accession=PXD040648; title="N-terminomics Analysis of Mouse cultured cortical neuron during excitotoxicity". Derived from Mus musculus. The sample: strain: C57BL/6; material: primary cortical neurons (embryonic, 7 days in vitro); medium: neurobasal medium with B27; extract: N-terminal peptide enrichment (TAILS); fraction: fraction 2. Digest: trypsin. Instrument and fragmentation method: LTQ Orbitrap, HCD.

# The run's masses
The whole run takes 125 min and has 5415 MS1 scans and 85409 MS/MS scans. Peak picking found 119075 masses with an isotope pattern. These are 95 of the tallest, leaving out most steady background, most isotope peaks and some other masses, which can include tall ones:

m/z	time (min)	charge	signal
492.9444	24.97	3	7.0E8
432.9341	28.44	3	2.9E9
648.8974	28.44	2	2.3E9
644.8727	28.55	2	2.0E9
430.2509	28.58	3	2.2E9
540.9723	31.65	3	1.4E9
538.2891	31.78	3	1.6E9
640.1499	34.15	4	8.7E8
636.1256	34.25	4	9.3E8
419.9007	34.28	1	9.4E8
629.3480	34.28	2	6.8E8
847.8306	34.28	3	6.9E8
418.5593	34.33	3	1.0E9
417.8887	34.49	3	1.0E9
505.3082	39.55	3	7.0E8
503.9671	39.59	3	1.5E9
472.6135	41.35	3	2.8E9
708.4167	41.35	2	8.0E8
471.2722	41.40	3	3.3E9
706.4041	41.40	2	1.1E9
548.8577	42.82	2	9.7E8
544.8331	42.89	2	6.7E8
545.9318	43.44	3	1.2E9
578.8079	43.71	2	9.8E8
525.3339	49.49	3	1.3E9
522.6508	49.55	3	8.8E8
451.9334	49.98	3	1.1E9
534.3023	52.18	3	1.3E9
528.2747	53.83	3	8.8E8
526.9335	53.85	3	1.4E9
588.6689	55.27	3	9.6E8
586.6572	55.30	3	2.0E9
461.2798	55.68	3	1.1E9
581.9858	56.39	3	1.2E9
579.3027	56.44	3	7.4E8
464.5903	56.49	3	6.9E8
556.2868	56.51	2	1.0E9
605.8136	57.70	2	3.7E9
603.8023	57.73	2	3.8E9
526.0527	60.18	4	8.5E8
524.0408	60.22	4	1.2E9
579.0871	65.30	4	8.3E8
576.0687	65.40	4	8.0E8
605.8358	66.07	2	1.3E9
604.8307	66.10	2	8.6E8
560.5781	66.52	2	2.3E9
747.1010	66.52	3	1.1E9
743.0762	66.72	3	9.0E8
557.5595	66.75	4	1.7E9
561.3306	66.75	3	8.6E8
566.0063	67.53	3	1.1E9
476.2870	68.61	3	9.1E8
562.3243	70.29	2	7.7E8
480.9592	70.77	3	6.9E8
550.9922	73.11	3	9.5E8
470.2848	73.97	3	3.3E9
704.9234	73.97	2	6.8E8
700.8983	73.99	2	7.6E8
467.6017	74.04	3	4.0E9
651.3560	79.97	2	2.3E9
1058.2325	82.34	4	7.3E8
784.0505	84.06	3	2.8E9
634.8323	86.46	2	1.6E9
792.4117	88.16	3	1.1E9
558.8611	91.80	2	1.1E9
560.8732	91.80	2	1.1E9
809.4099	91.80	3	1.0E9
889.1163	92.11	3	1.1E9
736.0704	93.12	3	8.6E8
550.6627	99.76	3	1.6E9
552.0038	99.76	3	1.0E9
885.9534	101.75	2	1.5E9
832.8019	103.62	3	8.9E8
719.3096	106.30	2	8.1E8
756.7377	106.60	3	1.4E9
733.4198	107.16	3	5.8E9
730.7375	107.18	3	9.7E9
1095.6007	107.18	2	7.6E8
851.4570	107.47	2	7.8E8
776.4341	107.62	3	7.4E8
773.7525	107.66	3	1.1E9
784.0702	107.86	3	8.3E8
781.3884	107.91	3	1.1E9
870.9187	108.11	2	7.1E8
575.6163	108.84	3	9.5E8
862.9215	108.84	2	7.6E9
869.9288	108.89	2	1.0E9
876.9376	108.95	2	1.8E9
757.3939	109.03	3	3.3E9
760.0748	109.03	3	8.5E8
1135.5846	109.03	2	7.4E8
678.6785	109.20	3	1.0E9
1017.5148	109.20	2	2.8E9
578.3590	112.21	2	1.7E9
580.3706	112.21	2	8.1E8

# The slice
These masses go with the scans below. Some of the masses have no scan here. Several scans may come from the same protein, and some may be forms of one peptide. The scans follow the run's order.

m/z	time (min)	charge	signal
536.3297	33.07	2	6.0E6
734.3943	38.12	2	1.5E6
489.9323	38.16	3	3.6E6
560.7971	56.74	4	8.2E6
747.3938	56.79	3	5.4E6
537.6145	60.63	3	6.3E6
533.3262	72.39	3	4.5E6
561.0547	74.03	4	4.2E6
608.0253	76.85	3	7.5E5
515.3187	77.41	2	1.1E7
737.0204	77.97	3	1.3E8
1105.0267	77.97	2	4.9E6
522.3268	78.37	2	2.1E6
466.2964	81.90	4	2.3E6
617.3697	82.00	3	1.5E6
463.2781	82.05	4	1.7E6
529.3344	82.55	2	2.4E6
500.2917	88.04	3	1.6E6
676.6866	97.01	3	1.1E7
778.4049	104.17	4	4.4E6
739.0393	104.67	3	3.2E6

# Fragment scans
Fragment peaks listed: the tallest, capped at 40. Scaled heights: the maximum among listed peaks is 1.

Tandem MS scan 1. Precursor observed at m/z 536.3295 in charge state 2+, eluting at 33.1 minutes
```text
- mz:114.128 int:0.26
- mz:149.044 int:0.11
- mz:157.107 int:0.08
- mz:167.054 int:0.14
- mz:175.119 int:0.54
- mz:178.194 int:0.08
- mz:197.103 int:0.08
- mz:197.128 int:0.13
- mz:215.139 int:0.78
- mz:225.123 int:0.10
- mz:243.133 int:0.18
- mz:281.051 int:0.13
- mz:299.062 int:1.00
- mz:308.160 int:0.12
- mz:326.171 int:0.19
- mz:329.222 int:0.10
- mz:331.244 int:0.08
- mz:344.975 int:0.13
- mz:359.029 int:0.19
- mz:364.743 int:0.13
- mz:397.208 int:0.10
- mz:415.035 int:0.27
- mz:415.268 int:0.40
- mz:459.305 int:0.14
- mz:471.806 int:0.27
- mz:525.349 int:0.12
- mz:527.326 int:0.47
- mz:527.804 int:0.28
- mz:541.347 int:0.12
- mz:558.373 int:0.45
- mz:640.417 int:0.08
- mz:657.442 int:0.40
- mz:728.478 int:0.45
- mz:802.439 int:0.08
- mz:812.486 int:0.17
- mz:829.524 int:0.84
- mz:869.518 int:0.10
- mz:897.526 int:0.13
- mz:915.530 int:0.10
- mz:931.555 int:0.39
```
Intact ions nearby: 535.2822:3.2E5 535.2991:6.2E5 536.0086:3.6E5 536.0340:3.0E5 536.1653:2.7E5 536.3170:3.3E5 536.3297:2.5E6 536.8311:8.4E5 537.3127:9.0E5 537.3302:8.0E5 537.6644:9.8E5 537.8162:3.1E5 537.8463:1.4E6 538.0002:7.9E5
Leading candidate: ELTAVVQK[Dimethyl]R, good
Fragment matches: 157.107 y(1)-H2O; 175.119 y(1); 215.139 a(2); 225.123 b(2)-H2O; 243.133 b(2); 326.171 b(3)-H2O; 329.222 y(5)^2; 331.244 y(2); 364.743 y(6)^2; 397.208 b(4)-H2O; 415.268 y(7)^2; 459.305 y(3); 471.806 y(8)^2; 527.326 precursor-H2O^2; 541.347 y(4)-NH3; 558.373 y(4); 640.417 y(5)-NH3; 657.442 y(5); 728.478 y(6); 829.524 y(7)

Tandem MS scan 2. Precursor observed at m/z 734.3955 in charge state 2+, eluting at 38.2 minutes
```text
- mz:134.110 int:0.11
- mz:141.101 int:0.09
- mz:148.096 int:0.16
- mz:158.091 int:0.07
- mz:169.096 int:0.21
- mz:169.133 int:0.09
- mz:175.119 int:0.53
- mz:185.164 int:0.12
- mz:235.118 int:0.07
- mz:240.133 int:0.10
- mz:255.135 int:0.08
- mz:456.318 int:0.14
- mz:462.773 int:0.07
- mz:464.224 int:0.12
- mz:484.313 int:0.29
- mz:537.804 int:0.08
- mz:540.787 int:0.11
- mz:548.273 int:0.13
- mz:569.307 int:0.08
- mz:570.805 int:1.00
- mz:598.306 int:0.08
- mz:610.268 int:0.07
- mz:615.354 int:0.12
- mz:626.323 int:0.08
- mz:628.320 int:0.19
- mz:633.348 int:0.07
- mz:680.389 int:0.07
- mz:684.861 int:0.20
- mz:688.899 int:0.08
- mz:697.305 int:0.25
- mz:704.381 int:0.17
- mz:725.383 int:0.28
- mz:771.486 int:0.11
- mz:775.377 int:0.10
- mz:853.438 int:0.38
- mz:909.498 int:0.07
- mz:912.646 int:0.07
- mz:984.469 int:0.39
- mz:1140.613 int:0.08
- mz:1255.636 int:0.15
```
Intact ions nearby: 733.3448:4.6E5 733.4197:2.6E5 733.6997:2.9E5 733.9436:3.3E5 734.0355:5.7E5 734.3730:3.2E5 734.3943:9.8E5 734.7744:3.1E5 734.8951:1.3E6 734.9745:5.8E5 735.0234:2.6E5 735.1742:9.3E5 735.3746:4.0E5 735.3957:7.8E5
Leading candidate: VLDK[Dimethyl]MK[Dimethyl]SFC[Carbamidomethyl]QR, good
Fragment matches: 158.091 y(1)-NH3; 175.119 y(1); 185.164 a(2); 456.318 a(4); 484.313 b(4); 570.805 y(8)^2; 610.268 y(4); 615.354 b(5); 628.320 y(9)^2; 684.861 y(10)^2; 697.305 y(5); 725.383 precursor-H2O^2; 771.486 b(6); 853.438 y(6); 984.469 y(7); 1140.613 y(8); 1255.636 y(9)

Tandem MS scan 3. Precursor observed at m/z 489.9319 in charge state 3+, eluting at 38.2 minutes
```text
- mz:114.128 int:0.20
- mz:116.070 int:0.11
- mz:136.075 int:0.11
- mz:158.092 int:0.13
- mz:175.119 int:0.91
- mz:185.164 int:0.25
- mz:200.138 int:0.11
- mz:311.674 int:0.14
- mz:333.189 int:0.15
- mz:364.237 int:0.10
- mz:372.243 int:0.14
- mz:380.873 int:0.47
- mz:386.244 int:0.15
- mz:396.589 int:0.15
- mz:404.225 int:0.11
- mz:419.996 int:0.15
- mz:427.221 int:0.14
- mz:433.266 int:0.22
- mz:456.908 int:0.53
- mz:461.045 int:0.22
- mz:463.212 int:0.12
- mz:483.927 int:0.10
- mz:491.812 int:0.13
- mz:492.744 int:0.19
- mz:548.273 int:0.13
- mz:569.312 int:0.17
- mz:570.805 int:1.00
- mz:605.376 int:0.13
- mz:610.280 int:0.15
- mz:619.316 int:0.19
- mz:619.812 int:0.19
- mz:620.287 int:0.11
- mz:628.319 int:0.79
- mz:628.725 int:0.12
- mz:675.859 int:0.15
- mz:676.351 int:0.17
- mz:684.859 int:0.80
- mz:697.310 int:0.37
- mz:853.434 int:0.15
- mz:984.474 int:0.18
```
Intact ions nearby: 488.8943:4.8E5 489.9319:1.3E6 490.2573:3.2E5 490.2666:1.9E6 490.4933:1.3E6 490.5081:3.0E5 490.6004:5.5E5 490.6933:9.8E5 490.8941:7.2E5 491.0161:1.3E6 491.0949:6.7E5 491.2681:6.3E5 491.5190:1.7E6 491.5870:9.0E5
The same neutral mass as scan 2, at another charge and at about the same time. Recurring here: that scan's y(1), y(4), y(5), y(6), y(7), y(8)^2, y(9)^2 and y(10)^2.
Leading candidate: VLDK[Dimethyl]MK[Dimethyl]SFC[Carbamidomethyl]QR, good
Fragment matches: 158.092 y(1)-NH3; 175.119 y(1); 185.164 a(2); 380.873 y(8)^3; 386.244 b(6)^2; 427.221 y(6)^2; 456.908 y(10)^3; 463.212 y(3); 483.927 precursor-H2O^3; 492.744 y(7)^2; 570.805 y(8)^2; 610.280 y(4); 619.316 y(9)-H2O^2; 619.812 y(9)-NH3^2; 628.319 y(9)^2; 675.859 y(10)-H2O^2; 676.351 y(10)-NH3^2; 684.859 y(10)^2; 697.310 y(5); 853.434 y(6); 984.474 y(7)

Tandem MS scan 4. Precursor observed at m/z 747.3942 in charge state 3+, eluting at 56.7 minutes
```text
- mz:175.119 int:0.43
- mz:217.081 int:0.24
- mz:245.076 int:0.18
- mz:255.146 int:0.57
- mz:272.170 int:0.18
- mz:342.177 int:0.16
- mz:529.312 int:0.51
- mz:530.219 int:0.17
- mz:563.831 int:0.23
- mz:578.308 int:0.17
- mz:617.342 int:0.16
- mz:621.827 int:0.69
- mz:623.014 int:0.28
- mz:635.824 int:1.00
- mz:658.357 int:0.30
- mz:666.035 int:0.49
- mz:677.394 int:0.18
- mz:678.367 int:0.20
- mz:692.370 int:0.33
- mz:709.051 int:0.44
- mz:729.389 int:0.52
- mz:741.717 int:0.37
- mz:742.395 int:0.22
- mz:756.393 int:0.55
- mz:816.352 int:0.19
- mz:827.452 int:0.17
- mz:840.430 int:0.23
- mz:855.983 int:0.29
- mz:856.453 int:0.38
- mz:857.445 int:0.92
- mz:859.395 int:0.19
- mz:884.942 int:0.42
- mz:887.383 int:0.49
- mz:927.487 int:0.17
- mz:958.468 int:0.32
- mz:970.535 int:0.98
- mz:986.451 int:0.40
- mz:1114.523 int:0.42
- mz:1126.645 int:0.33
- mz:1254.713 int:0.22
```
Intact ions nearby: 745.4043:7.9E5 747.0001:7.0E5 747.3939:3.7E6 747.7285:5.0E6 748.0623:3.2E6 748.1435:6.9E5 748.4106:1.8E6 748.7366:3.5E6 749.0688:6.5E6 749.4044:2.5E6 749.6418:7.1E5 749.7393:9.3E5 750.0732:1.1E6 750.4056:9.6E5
Leading candidate: DEERGQTAVQK[Dimethyl]LQAEGLSPR, good
Fragment matches: 175.119 y(1); 217.081 a(2); 245.076 b(2); 255.146 y(2)-NH3; 272.170 y(2); 342.177 y(3)-NH3; 529.312 y(5); 530.219 b(4); 563.831 y(10)^2; 635.824 b(11)^2; 658.357 y(6); 666.035 y(18)^3; 677.394 y(12)^2; 692.370 b(12)^2; 709.051 y(19)^3; 729.389 y(7); 741.717 precursor-NH3^3; 756.393 b(13)^2; 816.352 b(7); 827.452 y(15)^2; 840.430 y(8)-NH3; 855.983 y(16)^2; 857.445 y(8); 884.942 b(16)^2; 887.383 b(8); 970.535 y(9); 986.451 b(9); 1114.523 b(10); 1126.645 y(10); 1254.713 y(11)

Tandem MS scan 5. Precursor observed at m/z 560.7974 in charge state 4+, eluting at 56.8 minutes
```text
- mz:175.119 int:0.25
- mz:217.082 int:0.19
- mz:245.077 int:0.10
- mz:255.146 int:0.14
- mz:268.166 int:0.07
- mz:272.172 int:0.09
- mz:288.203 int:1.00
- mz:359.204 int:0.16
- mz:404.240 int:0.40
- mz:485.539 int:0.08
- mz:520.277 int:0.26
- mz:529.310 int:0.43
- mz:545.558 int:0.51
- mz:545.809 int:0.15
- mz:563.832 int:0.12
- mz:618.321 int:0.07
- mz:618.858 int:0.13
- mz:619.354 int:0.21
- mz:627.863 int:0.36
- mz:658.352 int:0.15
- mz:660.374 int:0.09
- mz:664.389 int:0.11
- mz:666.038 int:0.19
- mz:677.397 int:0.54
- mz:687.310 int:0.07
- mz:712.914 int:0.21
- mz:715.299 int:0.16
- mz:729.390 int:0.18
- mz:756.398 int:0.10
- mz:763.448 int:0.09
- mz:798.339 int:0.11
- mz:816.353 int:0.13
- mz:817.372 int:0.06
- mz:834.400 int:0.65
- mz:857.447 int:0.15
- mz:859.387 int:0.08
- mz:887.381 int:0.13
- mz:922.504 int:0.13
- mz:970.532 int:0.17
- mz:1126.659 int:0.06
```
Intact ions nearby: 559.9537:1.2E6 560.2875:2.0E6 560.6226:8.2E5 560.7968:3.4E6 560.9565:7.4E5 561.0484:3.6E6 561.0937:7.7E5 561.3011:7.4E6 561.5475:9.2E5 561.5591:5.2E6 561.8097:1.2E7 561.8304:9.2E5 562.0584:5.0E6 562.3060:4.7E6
Same neutral mass as scan 4, at another charge and at about the same time. The peaks in common include scan 4's y(6), y(7), y(8), y(9), y(10), y(10)^2, y(12)^2 and y(18)^3.
Leading candidate: DEERGQTAVQK[Dimethyl]LQAEGLSPR, good
Fragment matches: 175.119 y(1); 217.082 a(2); 245.077 b(2); 255.146 y(2)-NH3; 272.172 y(2); 359.204 y(3); 529.310 y(5); 563.832 y(10)^2; 618.858 y(11)-H2O^2; 619.354 y(11)-NH3^2; 627.863 y(11)^2; 658.352 y(6); 666.038 y(18)^3; 677.397 y(12)^2; 687.310 a(6); 712.914 y(13)^2; 715.299 b(6); 729.390 y(7); 756.398 b(13)^2; 798.339 b(7)-H2O; 816.353 b(7); 857.447 y(8); 859.387 a(8); 887.381 b(8); 970.532 y(9); 1126.659 y(10)

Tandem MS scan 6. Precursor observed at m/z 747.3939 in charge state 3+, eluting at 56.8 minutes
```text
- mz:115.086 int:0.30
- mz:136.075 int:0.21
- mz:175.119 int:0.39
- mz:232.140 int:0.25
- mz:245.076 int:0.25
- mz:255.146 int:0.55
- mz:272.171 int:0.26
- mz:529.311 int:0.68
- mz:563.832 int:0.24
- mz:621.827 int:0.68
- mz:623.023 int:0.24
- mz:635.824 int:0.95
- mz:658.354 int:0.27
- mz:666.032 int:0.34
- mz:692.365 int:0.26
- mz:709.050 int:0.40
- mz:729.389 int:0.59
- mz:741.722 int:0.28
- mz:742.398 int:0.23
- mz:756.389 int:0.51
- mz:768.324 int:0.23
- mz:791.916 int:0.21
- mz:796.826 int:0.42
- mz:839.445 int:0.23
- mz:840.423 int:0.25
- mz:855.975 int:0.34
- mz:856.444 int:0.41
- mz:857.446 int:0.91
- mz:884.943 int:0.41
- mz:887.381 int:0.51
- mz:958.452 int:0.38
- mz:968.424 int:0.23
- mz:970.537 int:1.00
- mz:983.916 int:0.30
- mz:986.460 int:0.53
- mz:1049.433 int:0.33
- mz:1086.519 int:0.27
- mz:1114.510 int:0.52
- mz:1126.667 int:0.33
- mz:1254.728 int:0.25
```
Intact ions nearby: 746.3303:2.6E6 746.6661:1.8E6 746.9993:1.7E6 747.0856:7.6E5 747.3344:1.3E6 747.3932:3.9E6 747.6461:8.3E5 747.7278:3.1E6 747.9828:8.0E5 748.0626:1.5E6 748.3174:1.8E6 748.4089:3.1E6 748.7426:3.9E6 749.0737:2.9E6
Same neutral mass as scan 5, in a different charge state and at about the same time. Recurring here: that scan's y(5), y(6), y(7), y(8), y(9), y(10), y(10)^2 and y(18)^3.
Leading candidate: DEERGQTAVQK[Dimethyl]LQAEGLSPR, good
Fragment matches: 175.119 y(1); 245.076 b(2); 255.146 y(2)-NH3; 272.171 y(2); 529.311 y(5); 563.832 y(10)^2; 623.023 y(17)^3; 635.824 b(11)^2; 658.354 y(6); 666.032 y(18)^3; 692.365 b(12)^2; 709.050 y(19)^3; 729.389 y(7); 741.722 precursor-NH3^3; 756.389 b(13)^2; 791.916 b(14)^2; 839.445 y(8)-H2O; 840.423 y(8)-NH3; 855.975 y(16)^2; 856.444 b(15)^2; 857.446 y(8); 884.943 b(16)^2; 887.381 b(8); 968.424 b(9)-H2O; 970.537 y(9); 986.460 b(9); 1086.519 a(10); 1114.510 b(10); 1126.667 y(10); 1254.728 y(11)

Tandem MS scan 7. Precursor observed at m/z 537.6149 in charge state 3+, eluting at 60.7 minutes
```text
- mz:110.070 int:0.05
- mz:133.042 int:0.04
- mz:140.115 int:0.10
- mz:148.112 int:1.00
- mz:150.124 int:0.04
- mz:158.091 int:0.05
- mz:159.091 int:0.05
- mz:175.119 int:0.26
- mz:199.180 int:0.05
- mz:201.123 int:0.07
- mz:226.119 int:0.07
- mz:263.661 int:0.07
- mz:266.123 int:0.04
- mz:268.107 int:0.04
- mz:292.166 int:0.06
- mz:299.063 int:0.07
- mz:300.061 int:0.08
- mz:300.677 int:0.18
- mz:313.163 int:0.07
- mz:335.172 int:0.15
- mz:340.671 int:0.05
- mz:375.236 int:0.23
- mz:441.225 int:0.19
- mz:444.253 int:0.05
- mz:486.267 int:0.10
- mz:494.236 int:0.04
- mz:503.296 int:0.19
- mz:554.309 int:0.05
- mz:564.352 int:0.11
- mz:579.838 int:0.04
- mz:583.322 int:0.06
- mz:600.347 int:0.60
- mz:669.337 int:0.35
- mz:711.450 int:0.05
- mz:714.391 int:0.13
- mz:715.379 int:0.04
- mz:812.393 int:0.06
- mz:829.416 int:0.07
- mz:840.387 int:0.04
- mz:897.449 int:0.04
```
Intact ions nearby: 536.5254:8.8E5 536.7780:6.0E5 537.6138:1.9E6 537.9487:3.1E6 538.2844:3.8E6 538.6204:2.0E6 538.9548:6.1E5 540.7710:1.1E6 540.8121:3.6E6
Leading candidate: [Dimethyl]-FHQLDIDNPQSIR, good
Fragment matches: 110.070 immonium H; 148.112 a(1); 158.091 y(1)-NH3; 175.119 y(1); 201.123 SI internal; 226.119 PQ internal; 266.123 HQ internal; 292.166 y(5)-NH3^2; 300.677 y(5)^2; 313.163 b(2); 335.172 b(5)^2; 375.236 y(3); 441.225 b(3); 486.267 y(4)-NH3; 494.236 HQLD internal; 503.296 y(4); 554.309 b(4); 583.322 y(5)-NH3; 600.347 y(5); 669.337 b(5); 714.391 y(6); 812.393 y(7)-NH3; 829.416 y(7); 897.449 b(7)

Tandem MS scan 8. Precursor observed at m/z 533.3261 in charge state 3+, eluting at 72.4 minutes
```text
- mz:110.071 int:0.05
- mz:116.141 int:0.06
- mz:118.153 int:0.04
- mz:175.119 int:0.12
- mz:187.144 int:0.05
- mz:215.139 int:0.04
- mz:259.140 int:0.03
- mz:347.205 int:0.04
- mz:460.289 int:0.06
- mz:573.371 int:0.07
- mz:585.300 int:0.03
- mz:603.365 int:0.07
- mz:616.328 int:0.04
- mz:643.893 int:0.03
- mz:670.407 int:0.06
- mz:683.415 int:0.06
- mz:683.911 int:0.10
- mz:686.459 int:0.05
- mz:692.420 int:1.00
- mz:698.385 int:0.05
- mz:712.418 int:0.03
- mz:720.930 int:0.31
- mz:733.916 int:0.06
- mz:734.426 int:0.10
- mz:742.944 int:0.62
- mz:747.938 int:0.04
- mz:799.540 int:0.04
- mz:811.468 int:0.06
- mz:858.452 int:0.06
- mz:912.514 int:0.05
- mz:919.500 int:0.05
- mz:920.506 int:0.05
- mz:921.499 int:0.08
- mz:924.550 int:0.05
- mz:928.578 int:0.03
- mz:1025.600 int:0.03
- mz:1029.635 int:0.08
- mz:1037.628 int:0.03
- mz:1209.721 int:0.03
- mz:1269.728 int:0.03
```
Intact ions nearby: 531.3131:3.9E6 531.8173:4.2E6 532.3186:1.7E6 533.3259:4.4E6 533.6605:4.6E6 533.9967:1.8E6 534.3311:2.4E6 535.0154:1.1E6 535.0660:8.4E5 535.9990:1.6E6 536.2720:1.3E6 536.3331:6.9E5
Leading candidate: unidentified

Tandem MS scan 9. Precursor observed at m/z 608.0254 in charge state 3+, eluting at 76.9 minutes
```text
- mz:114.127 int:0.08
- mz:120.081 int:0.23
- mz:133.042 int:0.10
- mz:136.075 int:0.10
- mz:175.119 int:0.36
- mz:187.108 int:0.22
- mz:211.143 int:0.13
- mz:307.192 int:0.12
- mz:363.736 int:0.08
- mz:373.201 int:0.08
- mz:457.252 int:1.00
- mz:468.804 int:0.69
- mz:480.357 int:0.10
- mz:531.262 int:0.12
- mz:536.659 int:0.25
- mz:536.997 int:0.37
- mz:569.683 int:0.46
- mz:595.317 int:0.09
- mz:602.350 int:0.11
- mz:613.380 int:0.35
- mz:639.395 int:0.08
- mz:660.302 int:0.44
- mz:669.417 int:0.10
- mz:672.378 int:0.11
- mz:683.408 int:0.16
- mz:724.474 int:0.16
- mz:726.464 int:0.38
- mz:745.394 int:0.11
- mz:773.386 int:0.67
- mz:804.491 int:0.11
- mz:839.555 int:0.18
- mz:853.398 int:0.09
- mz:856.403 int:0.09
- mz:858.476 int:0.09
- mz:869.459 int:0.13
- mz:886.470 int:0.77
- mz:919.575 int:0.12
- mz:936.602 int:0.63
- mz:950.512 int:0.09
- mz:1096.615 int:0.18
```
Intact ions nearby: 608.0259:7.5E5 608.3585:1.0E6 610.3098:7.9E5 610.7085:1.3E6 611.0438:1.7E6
Leading candidate: DVC[Carbamidomethyl]K[Dimethyl]ELLPLIK[Dimethyl]PQGR, good
Fragment matches: 133.042 immonium C(cam); 175.119 y(1); 187.108 a(2); 211.143 LP internal; 307.192 y(5)^2; 363.736 y(6)^2; 457.252 y(4); 468.804 y(8)^2; 480.357 PLIK[Dimethyl] internal; 531.262 b(4); 536.659 y(13)^3; 536.997 y(13)^3 M+1; 569.683 y(14)^3; 602.350 precursor-NH3^3; 613.380 y(5); 660.302 b(5); 683.408 b(11)^2; 724.474 y(12)^2; 726.464 y(6); 745.394 a(6); 773.386 b(6); 804.491 y(13)^2; 839.555 y(7); 858.476 a(7); 869.459 b(7)-NH3; 886.470 b(7); 919.575 y(8)-NH3; 936.602 y(8); 1096.615 b(9)

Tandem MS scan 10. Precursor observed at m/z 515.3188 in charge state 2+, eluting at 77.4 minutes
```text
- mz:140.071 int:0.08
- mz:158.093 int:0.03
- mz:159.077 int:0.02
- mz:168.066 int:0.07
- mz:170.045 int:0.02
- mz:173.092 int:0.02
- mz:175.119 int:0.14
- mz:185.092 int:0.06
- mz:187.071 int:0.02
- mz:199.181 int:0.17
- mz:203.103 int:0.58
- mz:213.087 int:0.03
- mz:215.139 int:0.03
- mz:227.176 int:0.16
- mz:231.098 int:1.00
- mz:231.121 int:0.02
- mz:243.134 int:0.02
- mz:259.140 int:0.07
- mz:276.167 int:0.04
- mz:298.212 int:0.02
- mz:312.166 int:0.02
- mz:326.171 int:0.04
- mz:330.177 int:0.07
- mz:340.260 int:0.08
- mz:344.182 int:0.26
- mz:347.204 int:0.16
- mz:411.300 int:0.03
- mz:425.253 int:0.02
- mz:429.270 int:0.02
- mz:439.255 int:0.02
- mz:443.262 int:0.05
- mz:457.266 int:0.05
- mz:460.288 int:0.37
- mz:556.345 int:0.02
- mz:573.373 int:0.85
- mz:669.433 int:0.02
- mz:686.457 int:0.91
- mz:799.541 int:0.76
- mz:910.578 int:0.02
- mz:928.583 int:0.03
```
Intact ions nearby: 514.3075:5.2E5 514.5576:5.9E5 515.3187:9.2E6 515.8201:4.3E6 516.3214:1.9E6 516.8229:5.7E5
Leading candidate: TEIIILATR, firm
Fragment matches: 158.093 y(1)-NH3; 173.092 AT internal; 175.119 y(1); 199.181 II-CO internal; 203.103 a(2); 213.087 b(2)-H2O; 215.139 EI-CO internal; 227.176 II internal; 231.098 b(2); 243.134 EI internal; 259.140 y(2)-NH3; 276.167 y(2); 298.212 ILA internal; 326.171 b(3)-H2O; 330.177 y(3)-NH3; 340.260 III internal; 344.182 b(3); 347.204 y(3); 411.300 IILA internal; 429.270 a(4); 439.255 b(4)-H2O; 443.262 y(4)-NH3; 457.266 b(4); 460.288 y(4); 556.345 y(5)-NH3; 573.373 y(5); 669.433 y(6)-NH3; 686.457 y(6); 799.541 y(7); 910.578 y(8)-H2O; 928.583 y(8)

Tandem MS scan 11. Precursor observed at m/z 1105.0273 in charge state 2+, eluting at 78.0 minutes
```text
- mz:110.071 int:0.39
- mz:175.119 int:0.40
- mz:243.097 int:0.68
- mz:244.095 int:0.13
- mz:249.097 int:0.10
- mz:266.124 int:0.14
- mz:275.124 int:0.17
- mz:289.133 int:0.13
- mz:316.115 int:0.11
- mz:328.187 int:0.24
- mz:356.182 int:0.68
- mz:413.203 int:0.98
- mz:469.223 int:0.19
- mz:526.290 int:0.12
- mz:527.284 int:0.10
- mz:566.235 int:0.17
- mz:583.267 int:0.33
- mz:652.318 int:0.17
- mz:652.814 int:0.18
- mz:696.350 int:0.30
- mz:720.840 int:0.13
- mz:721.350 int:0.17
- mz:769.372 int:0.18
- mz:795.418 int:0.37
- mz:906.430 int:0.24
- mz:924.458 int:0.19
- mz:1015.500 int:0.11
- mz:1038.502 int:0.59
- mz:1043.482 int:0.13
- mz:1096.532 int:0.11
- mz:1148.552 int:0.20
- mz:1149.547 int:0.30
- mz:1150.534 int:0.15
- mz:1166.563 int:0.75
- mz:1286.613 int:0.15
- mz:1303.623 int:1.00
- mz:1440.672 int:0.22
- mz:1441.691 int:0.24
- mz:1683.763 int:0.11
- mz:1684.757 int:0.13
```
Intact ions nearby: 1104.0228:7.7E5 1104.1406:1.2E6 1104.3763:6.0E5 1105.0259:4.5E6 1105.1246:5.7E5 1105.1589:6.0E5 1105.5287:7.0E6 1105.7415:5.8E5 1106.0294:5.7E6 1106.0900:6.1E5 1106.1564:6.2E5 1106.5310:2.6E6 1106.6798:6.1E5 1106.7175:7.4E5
Leading candidate: [Acetyl]-AELGLNEHHQNEVINYMR, firm
Fragment matches: 110.071 immonium H; 175.119 y(1); 243.097 b(2); 244.095 NE internal; 266.124 HQ internal; 275.124 HH internal; 289.133 y(2)-NH3; 328.187 a(3); 356.182 b(3); 413.203 b(4); 469.223 y(3); 526.290 b(5); 566.235 y(4)-NH3; 583.267 y(4); 652.318 y(10)^2; 652.814 y(10)^2 M+1; 696.350 y(5); 720.840 y(11)^2; 769.372 b(7); 795.418 y(6); 906.430 b(8); 924.458 y(7); 1015.500 a(9); 1038.502 y(8); 1043.482 b(9); 1148.552 y(9)-H2O; 1166.563 y(9); 1303.623 y(10); 1440.672 y(11); 1683.763 y(13); 1684.757 y(13) M+1

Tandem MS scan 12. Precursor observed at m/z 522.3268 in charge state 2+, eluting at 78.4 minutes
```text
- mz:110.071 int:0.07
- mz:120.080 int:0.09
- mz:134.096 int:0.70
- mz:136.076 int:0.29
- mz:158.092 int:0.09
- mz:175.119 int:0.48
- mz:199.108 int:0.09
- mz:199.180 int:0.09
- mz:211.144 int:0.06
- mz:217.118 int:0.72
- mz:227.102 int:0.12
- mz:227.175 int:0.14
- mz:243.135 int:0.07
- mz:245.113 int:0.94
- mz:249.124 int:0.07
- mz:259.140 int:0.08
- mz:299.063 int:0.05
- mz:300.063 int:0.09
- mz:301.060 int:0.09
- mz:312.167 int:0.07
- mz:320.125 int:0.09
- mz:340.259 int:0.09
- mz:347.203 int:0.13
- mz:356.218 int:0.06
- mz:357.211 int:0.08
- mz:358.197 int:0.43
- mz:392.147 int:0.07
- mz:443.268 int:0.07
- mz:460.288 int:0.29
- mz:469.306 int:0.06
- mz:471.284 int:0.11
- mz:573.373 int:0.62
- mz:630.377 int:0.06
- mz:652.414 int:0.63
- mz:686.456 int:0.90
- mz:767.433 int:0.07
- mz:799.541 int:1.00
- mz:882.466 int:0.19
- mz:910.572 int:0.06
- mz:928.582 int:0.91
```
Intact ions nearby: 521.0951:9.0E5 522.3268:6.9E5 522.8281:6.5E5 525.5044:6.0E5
Compared with scan 10, the neutral mass is about 14.02 Da heavier. Shared peaks include scan 10's y(1), y(3), y(4), y(5), y(6) and y(7). Moved by the same mass: that scan's b(2) to 245.113, b(3) to 358.197, b(4) to 471.284.
Leading candidate: TE[Methyl]IIILATR, fair
Fragment matches: 158.092 y(1)-NH3; 175.119 y(1); 199.180 II-CO internal; 217.118 a(2); 227.102 b(2)-H2O; 227.175 II internal; 245.113 b(2); 259.140 y(2)-NH3; 340.259 III internal; 347.203 y(3); 358.197 b(3); 460.288 y(4); 471.284 b(4); 573.373 y(5); 686.456 y(6); 799.541 y(7)

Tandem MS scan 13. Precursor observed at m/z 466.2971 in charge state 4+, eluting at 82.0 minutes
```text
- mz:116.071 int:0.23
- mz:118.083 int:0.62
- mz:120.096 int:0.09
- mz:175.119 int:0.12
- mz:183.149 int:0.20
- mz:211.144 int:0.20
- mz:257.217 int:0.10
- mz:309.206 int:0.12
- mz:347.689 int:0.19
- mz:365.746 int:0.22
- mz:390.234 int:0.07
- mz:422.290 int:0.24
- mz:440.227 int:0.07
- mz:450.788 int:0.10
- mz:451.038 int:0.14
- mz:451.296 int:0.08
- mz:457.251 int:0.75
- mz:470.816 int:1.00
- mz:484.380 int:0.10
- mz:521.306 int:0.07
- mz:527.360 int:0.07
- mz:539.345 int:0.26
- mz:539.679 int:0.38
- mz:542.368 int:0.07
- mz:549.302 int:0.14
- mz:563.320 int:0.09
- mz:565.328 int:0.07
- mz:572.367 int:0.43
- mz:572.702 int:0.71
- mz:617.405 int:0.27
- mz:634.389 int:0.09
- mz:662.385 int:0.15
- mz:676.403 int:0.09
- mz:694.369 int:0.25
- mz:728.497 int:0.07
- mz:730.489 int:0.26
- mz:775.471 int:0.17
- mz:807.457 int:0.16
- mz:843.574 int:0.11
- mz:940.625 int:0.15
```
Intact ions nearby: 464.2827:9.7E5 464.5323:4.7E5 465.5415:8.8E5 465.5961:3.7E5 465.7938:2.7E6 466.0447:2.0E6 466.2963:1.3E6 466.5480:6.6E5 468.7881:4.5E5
Leading candidate: [Dimethyl:2H(4)]-DVC[Carbamidomethyl]K[Dimethyl:2H(4)]ELLPLIK[Dimethyl:2H(4)]PQGR, good
Fragment matches: 120.096 a(1); 175.119 y(1); 183.149 LP-CO internal; 211.144 LP internal; 309.206 y(5)^2; 365.746 y(6)^2; 422.290 y(7)^2; 440.227 y(4)-NH3; 457.251 y(4); 470.816 y(8)^2; 484.380 PLIK[Dimethyl:2H(4)] internal; 527.360 y(9)^2; 539.345 y(13)^3; 539.679 y(13)^3 M+1; 549.302 VC[Carbamidomethyl]K[Dimethyl:2H(4)]E internal; 563.320 C[Carbamidomethyl]K[Dimethyl:2H(4)]EL internal; 572.367 y(14)^3; 572.702 y(14)^3 M+1; 617.405 y(5); 728.497 y(12)^2; 730.489 y(6); 843.574 y(7); 940.625 y(8)

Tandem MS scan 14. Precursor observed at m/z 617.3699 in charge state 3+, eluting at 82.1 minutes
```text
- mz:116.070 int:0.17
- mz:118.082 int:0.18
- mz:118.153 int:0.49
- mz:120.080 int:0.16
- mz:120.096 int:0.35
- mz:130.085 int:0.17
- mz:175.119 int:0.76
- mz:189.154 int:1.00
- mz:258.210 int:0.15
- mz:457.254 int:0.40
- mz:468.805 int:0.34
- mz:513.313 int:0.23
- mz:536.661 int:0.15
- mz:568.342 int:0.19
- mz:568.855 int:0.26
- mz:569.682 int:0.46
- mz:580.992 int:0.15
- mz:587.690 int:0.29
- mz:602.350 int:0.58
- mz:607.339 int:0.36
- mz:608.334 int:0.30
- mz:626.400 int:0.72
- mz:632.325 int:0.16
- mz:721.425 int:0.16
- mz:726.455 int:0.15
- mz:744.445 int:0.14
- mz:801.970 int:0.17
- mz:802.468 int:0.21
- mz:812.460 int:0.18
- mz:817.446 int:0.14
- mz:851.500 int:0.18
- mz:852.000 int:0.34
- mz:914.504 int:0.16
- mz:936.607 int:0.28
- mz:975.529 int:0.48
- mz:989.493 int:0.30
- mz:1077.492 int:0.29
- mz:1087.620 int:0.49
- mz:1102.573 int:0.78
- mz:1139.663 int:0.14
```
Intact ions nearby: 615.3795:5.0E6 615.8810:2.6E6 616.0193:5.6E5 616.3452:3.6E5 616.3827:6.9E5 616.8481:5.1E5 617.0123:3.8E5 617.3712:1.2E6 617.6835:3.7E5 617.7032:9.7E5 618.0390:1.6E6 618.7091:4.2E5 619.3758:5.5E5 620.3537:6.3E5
Leading candidate: [Dimethyl]-DVC[Carbamidomethyl]K[Dimethyl]ELLPLIK[Dimethyl]PQGR, speculative
Fragment matches: 116.070 a(1); 175.119 y(1); 457.254 y(4); 468.805 y(8)^2; 536.661 y(13)^3; 569.682 y(14)^3; 914.504 b(7); 936.607 y(8)

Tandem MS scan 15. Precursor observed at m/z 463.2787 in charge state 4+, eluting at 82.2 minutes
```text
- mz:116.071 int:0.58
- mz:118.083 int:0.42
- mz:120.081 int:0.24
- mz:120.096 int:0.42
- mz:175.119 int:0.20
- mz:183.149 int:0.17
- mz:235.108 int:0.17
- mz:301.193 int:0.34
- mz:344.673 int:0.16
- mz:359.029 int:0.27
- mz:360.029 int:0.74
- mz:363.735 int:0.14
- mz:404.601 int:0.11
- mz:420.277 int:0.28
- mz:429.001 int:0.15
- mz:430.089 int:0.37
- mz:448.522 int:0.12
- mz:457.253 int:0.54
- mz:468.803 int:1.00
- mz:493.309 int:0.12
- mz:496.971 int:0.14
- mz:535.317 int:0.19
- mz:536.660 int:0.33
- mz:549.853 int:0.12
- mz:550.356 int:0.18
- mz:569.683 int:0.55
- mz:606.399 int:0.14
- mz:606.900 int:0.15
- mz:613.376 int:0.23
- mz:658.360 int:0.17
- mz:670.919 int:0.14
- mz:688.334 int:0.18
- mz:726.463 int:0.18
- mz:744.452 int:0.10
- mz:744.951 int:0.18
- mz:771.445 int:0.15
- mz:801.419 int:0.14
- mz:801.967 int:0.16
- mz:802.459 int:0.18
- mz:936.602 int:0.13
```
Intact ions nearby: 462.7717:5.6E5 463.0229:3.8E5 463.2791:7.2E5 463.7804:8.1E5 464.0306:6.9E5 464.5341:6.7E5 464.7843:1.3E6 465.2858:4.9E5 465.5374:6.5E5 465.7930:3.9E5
Relative to scan 9, the neutral mass is about 28.03 Da heavier. Shared peaks include scan 9's y(4), y(5), y(6), y(6)^2, y(8), y(8)^2, y(13)^3 and y(14)^3. Moved by the same mass: that scan's b(5) to 688.334, b(6) to 801.419.
Leading candidate: [Dimethyl]-DVC[Carbamidomethyl]K[Dimethyl]ELLPLIK[Dimethyl]PQGR, good
Fragment matches: 116.071 a(1); 175.119 y(1); 344.673 b(5)^2; 363.735 y(6)^2; 420.277 y(7)^2; 457.253 y(4); 468.803 y(8)^2; 536.660 y(13)^3; 569.683 y(14)^3; 613.376 y(5); 688.334 b(5); 726.463 y(6); 801.419 b(6); 936.602 y(8)

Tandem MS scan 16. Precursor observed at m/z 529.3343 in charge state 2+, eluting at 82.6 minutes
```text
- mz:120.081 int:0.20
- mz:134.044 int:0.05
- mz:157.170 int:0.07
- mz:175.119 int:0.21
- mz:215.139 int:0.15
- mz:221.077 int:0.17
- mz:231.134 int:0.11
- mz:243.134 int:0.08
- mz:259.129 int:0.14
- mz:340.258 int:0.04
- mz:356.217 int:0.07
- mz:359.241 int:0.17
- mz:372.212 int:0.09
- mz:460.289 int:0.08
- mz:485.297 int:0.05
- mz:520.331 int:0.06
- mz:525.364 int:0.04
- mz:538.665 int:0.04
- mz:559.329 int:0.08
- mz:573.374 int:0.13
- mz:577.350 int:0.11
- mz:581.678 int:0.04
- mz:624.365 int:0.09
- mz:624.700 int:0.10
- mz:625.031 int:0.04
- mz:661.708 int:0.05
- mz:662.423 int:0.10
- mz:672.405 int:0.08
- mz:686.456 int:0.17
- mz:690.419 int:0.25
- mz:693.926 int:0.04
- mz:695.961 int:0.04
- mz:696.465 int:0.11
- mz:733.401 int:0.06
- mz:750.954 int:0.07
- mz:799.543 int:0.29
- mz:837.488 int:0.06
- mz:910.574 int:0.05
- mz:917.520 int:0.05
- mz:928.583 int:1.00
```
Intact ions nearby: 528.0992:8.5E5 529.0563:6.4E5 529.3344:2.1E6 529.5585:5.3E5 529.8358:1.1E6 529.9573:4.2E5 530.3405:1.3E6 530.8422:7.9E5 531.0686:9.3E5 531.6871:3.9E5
Against scan 10, this peptide measures about 28.03 Da heavier. Shared peaks include that scan's y(1), y(4), y(5), y(6), y(7) and y(8). Shifted by that mass: scan 10's b(2) to 259.129, b(3) to 372.212, b(4) to 485.297.
Leading candidate: [Dimethyl]-TEIIILATR, good
Fragment matches: 175.119 y(1); 215.139 EI-CO internal; 231.134 a(2); 243.134 EI internal; 259.129 b(2); 340.258 III internal; 356.217 EII internal; 372.212 b(3); 460.289 y(4); 485.297 b(4); 520.331 precursor-H2O^2; 573.374 y(5); 686.456 y(6); 799.543 y(7); 910.574 y(8)-H2O; 928.583 y(8)

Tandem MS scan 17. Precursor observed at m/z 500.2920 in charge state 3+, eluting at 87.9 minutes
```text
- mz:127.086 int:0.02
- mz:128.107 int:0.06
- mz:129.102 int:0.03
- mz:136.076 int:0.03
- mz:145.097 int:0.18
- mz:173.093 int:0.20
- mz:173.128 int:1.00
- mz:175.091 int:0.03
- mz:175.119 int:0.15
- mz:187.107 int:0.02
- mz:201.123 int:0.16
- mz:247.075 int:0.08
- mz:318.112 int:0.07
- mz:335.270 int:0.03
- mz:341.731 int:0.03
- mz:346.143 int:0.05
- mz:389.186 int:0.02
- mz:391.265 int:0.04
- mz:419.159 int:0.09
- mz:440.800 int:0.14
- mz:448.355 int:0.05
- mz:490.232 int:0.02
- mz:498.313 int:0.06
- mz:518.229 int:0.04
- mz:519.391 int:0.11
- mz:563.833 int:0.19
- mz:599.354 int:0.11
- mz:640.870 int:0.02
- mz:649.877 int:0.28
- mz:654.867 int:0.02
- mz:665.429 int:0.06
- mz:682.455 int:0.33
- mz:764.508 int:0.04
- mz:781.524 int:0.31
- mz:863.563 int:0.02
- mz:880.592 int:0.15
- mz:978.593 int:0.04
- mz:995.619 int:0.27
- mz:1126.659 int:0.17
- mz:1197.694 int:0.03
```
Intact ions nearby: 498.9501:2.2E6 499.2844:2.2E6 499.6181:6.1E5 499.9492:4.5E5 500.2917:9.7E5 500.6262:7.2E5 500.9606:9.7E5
Leading candidate: VTTALSSFLKYLR, tentative
Fragment matches: 136.076 immonium Y; 145.097 TA-CO internal; 173.093 TA internal; 173.128 a(2); 175.119 y(1); 201.123 b(2); 563.833 y(9)^2; 599.354 y(10)^2; 640.870 y(11)-H2O^2; 649.877 y(11)^2; 1126.659 y(9); 1197.694 y(10)

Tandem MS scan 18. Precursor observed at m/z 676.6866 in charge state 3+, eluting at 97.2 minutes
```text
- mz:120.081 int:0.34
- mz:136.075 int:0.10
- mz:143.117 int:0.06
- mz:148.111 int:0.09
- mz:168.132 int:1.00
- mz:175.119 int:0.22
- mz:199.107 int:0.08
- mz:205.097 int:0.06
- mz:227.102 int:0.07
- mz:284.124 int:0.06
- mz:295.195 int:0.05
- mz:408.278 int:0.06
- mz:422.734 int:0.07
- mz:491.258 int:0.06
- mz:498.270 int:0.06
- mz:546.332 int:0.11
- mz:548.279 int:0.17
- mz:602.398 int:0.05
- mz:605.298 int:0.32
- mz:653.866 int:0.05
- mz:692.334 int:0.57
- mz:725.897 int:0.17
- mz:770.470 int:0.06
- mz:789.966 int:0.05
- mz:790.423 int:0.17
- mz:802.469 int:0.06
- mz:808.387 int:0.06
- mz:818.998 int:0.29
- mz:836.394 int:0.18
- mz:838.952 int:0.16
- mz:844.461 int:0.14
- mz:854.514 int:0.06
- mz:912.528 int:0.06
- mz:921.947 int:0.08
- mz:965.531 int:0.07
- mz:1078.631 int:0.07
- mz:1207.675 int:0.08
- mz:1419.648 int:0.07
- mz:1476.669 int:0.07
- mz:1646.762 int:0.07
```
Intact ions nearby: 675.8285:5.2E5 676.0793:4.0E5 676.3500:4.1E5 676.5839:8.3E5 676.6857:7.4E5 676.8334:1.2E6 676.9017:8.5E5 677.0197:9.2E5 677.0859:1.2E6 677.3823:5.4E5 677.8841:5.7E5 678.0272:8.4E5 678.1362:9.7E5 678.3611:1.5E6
Leading candidate: FGFPEGSVELYAEK[Dimethyl]VATR, good
Fragment matches: 120.081 immonium F; 136.075 immonium Y; 175.119 y(1); 205.097 b(2); 284.124 PEG internal; 602.398 y(5); 653.866 y(11)^2; 725.897 y(13)^2; 790.423 y(14)^2; 802.469 y(7); 838.952 y(15)^2; 965.531 y(8); 1078.631 y(9); 1207.675 y(10)

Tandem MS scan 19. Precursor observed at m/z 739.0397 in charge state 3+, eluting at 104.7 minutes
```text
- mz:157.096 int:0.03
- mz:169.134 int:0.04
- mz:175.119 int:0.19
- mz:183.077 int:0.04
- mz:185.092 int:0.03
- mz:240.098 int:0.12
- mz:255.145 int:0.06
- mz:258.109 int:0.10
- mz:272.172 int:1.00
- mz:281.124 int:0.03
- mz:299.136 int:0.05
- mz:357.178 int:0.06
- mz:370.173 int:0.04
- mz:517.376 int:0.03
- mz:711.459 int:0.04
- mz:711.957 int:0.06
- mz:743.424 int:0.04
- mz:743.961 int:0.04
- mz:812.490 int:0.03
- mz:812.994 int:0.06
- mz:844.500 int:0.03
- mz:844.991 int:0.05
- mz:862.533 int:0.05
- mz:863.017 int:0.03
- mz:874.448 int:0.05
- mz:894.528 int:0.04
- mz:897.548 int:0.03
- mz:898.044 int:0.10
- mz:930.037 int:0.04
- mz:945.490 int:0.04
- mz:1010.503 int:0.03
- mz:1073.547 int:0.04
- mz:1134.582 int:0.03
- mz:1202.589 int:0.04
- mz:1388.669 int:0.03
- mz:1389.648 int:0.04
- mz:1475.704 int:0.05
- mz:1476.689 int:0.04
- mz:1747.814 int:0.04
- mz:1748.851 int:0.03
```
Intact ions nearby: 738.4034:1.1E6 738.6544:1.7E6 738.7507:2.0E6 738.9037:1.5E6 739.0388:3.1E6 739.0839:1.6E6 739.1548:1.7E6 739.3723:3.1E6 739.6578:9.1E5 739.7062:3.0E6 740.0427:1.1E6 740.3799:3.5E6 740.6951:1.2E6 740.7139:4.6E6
Leading candidate: VPSNASWEQAMK[Dimethyl]MIINDPR, speculative
Fragment matches: 157.096 PS-CO internal; 169.134 a(2); 175.119 y(1); 185.092 PS internal; 240.098 EQ-H2O internal; 255.145 y(2)-NH3; 258.109 EQ internal; 272.172 y(2); 281.124 PSN-H2O internal; 299.136 PSN internal; 370.173 y(3)-NH3

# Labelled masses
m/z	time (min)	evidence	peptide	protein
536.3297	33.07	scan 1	ELTAVVQK[Dimethyl]R	Rps3
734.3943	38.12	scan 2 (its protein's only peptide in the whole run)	VLDK[Dimethyl]MK[Dimethyl]SFC[Carbamidomethyl]QR	Gpi (rests on one peptide)
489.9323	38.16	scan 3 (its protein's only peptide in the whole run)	VLDK[Dimethyl]MK[Dimethyl]SFC[Carbamidomethyl]QR	Gpi (rests on one peptide)
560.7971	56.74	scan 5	DEERGQTAVQK[Dimethyl]LQAEGLSPR	Cbr1
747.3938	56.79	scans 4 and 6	DEERGQTAVQK[Dimethyl]LQAEGLSPR	Cbr1
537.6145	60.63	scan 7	[Dimethyl]-FHQLDIDNPQSIR	Cbr1
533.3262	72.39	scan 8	unlabelled	-
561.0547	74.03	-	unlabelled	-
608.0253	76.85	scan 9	DVC[Carbamidomethyl]K[Dimethyl]ELLPLIK[Dimethyl]PQGR	Cbr1
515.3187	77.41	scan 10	TEIIILATR	Rps3
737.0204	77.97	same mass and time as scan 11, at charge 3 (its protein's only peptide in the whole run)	[Acetyl]-AELGLNEHHQNEVINYMR	Lztfl1 (rests on one peptide)
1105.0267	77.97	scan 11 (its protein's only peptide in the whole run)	[Acetyl]-AELGLNEHHQNEVINYMR	Lztfl1 (rests on one peptide)
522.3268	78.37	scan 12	TE[Methyl]IIILATR (uncertain)	Rps3, if the peptide is right
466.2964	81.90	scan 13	[Dimethyl:2H(4)]-DVC[Carbamidomethyl]K[Dimethyl:2H(4)]ELLPLIK[Dimethyl:2H(4)]PQGR	Cbr1
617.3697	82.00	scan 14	[Dimethyl]-DVC[Carbamidomethyl]K[Dimethyl]ELLPLIK[Dimethyl]PQGR (only a guess)	Cbr1, if the peptide is right
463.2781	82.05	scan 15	[Dimethyl]-DVC[Carbamidomethyl]K[Dimethyl]ELLPLIK[Dimethyl]PQGR	Cbr1
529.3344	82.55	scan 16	[Dimethyl]-TEIIILATR	Rps3
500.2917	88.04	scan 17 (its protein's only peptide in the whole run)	VTTALSSFLKYLR (uncertain)	Gvin3, if the peptide is right (rests on one peptide)
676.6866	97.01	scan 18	FGFPEGSVELYAEK[Dimethyl]VATR	Rps3
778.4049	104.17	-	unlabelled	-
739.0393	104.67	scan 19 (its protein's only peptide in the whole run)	VPSNASWEQAMK[Dimethyl]MIINDPR (only a guess)	Prpf40a, if the peptide is right (rests on one peptide)

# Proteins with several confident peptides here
- Scans 1, 10, 16 and 18: 3 peptides of Small ribosomal subunit protein uS3 (Rps3, P62908). These scans cover residues 46-54 and 68-94 of its 243 residues. Scan 12 may belong here too.
- Scans 4, 5, 6, 7, 9, 13 and 15: 3 peptides of Carbonyl reductase [NADPH] 1 (Cbr1, P48758). These scans cover residues 39-71 and 120-134 of its 277 residues. Scan 14 may belong here too.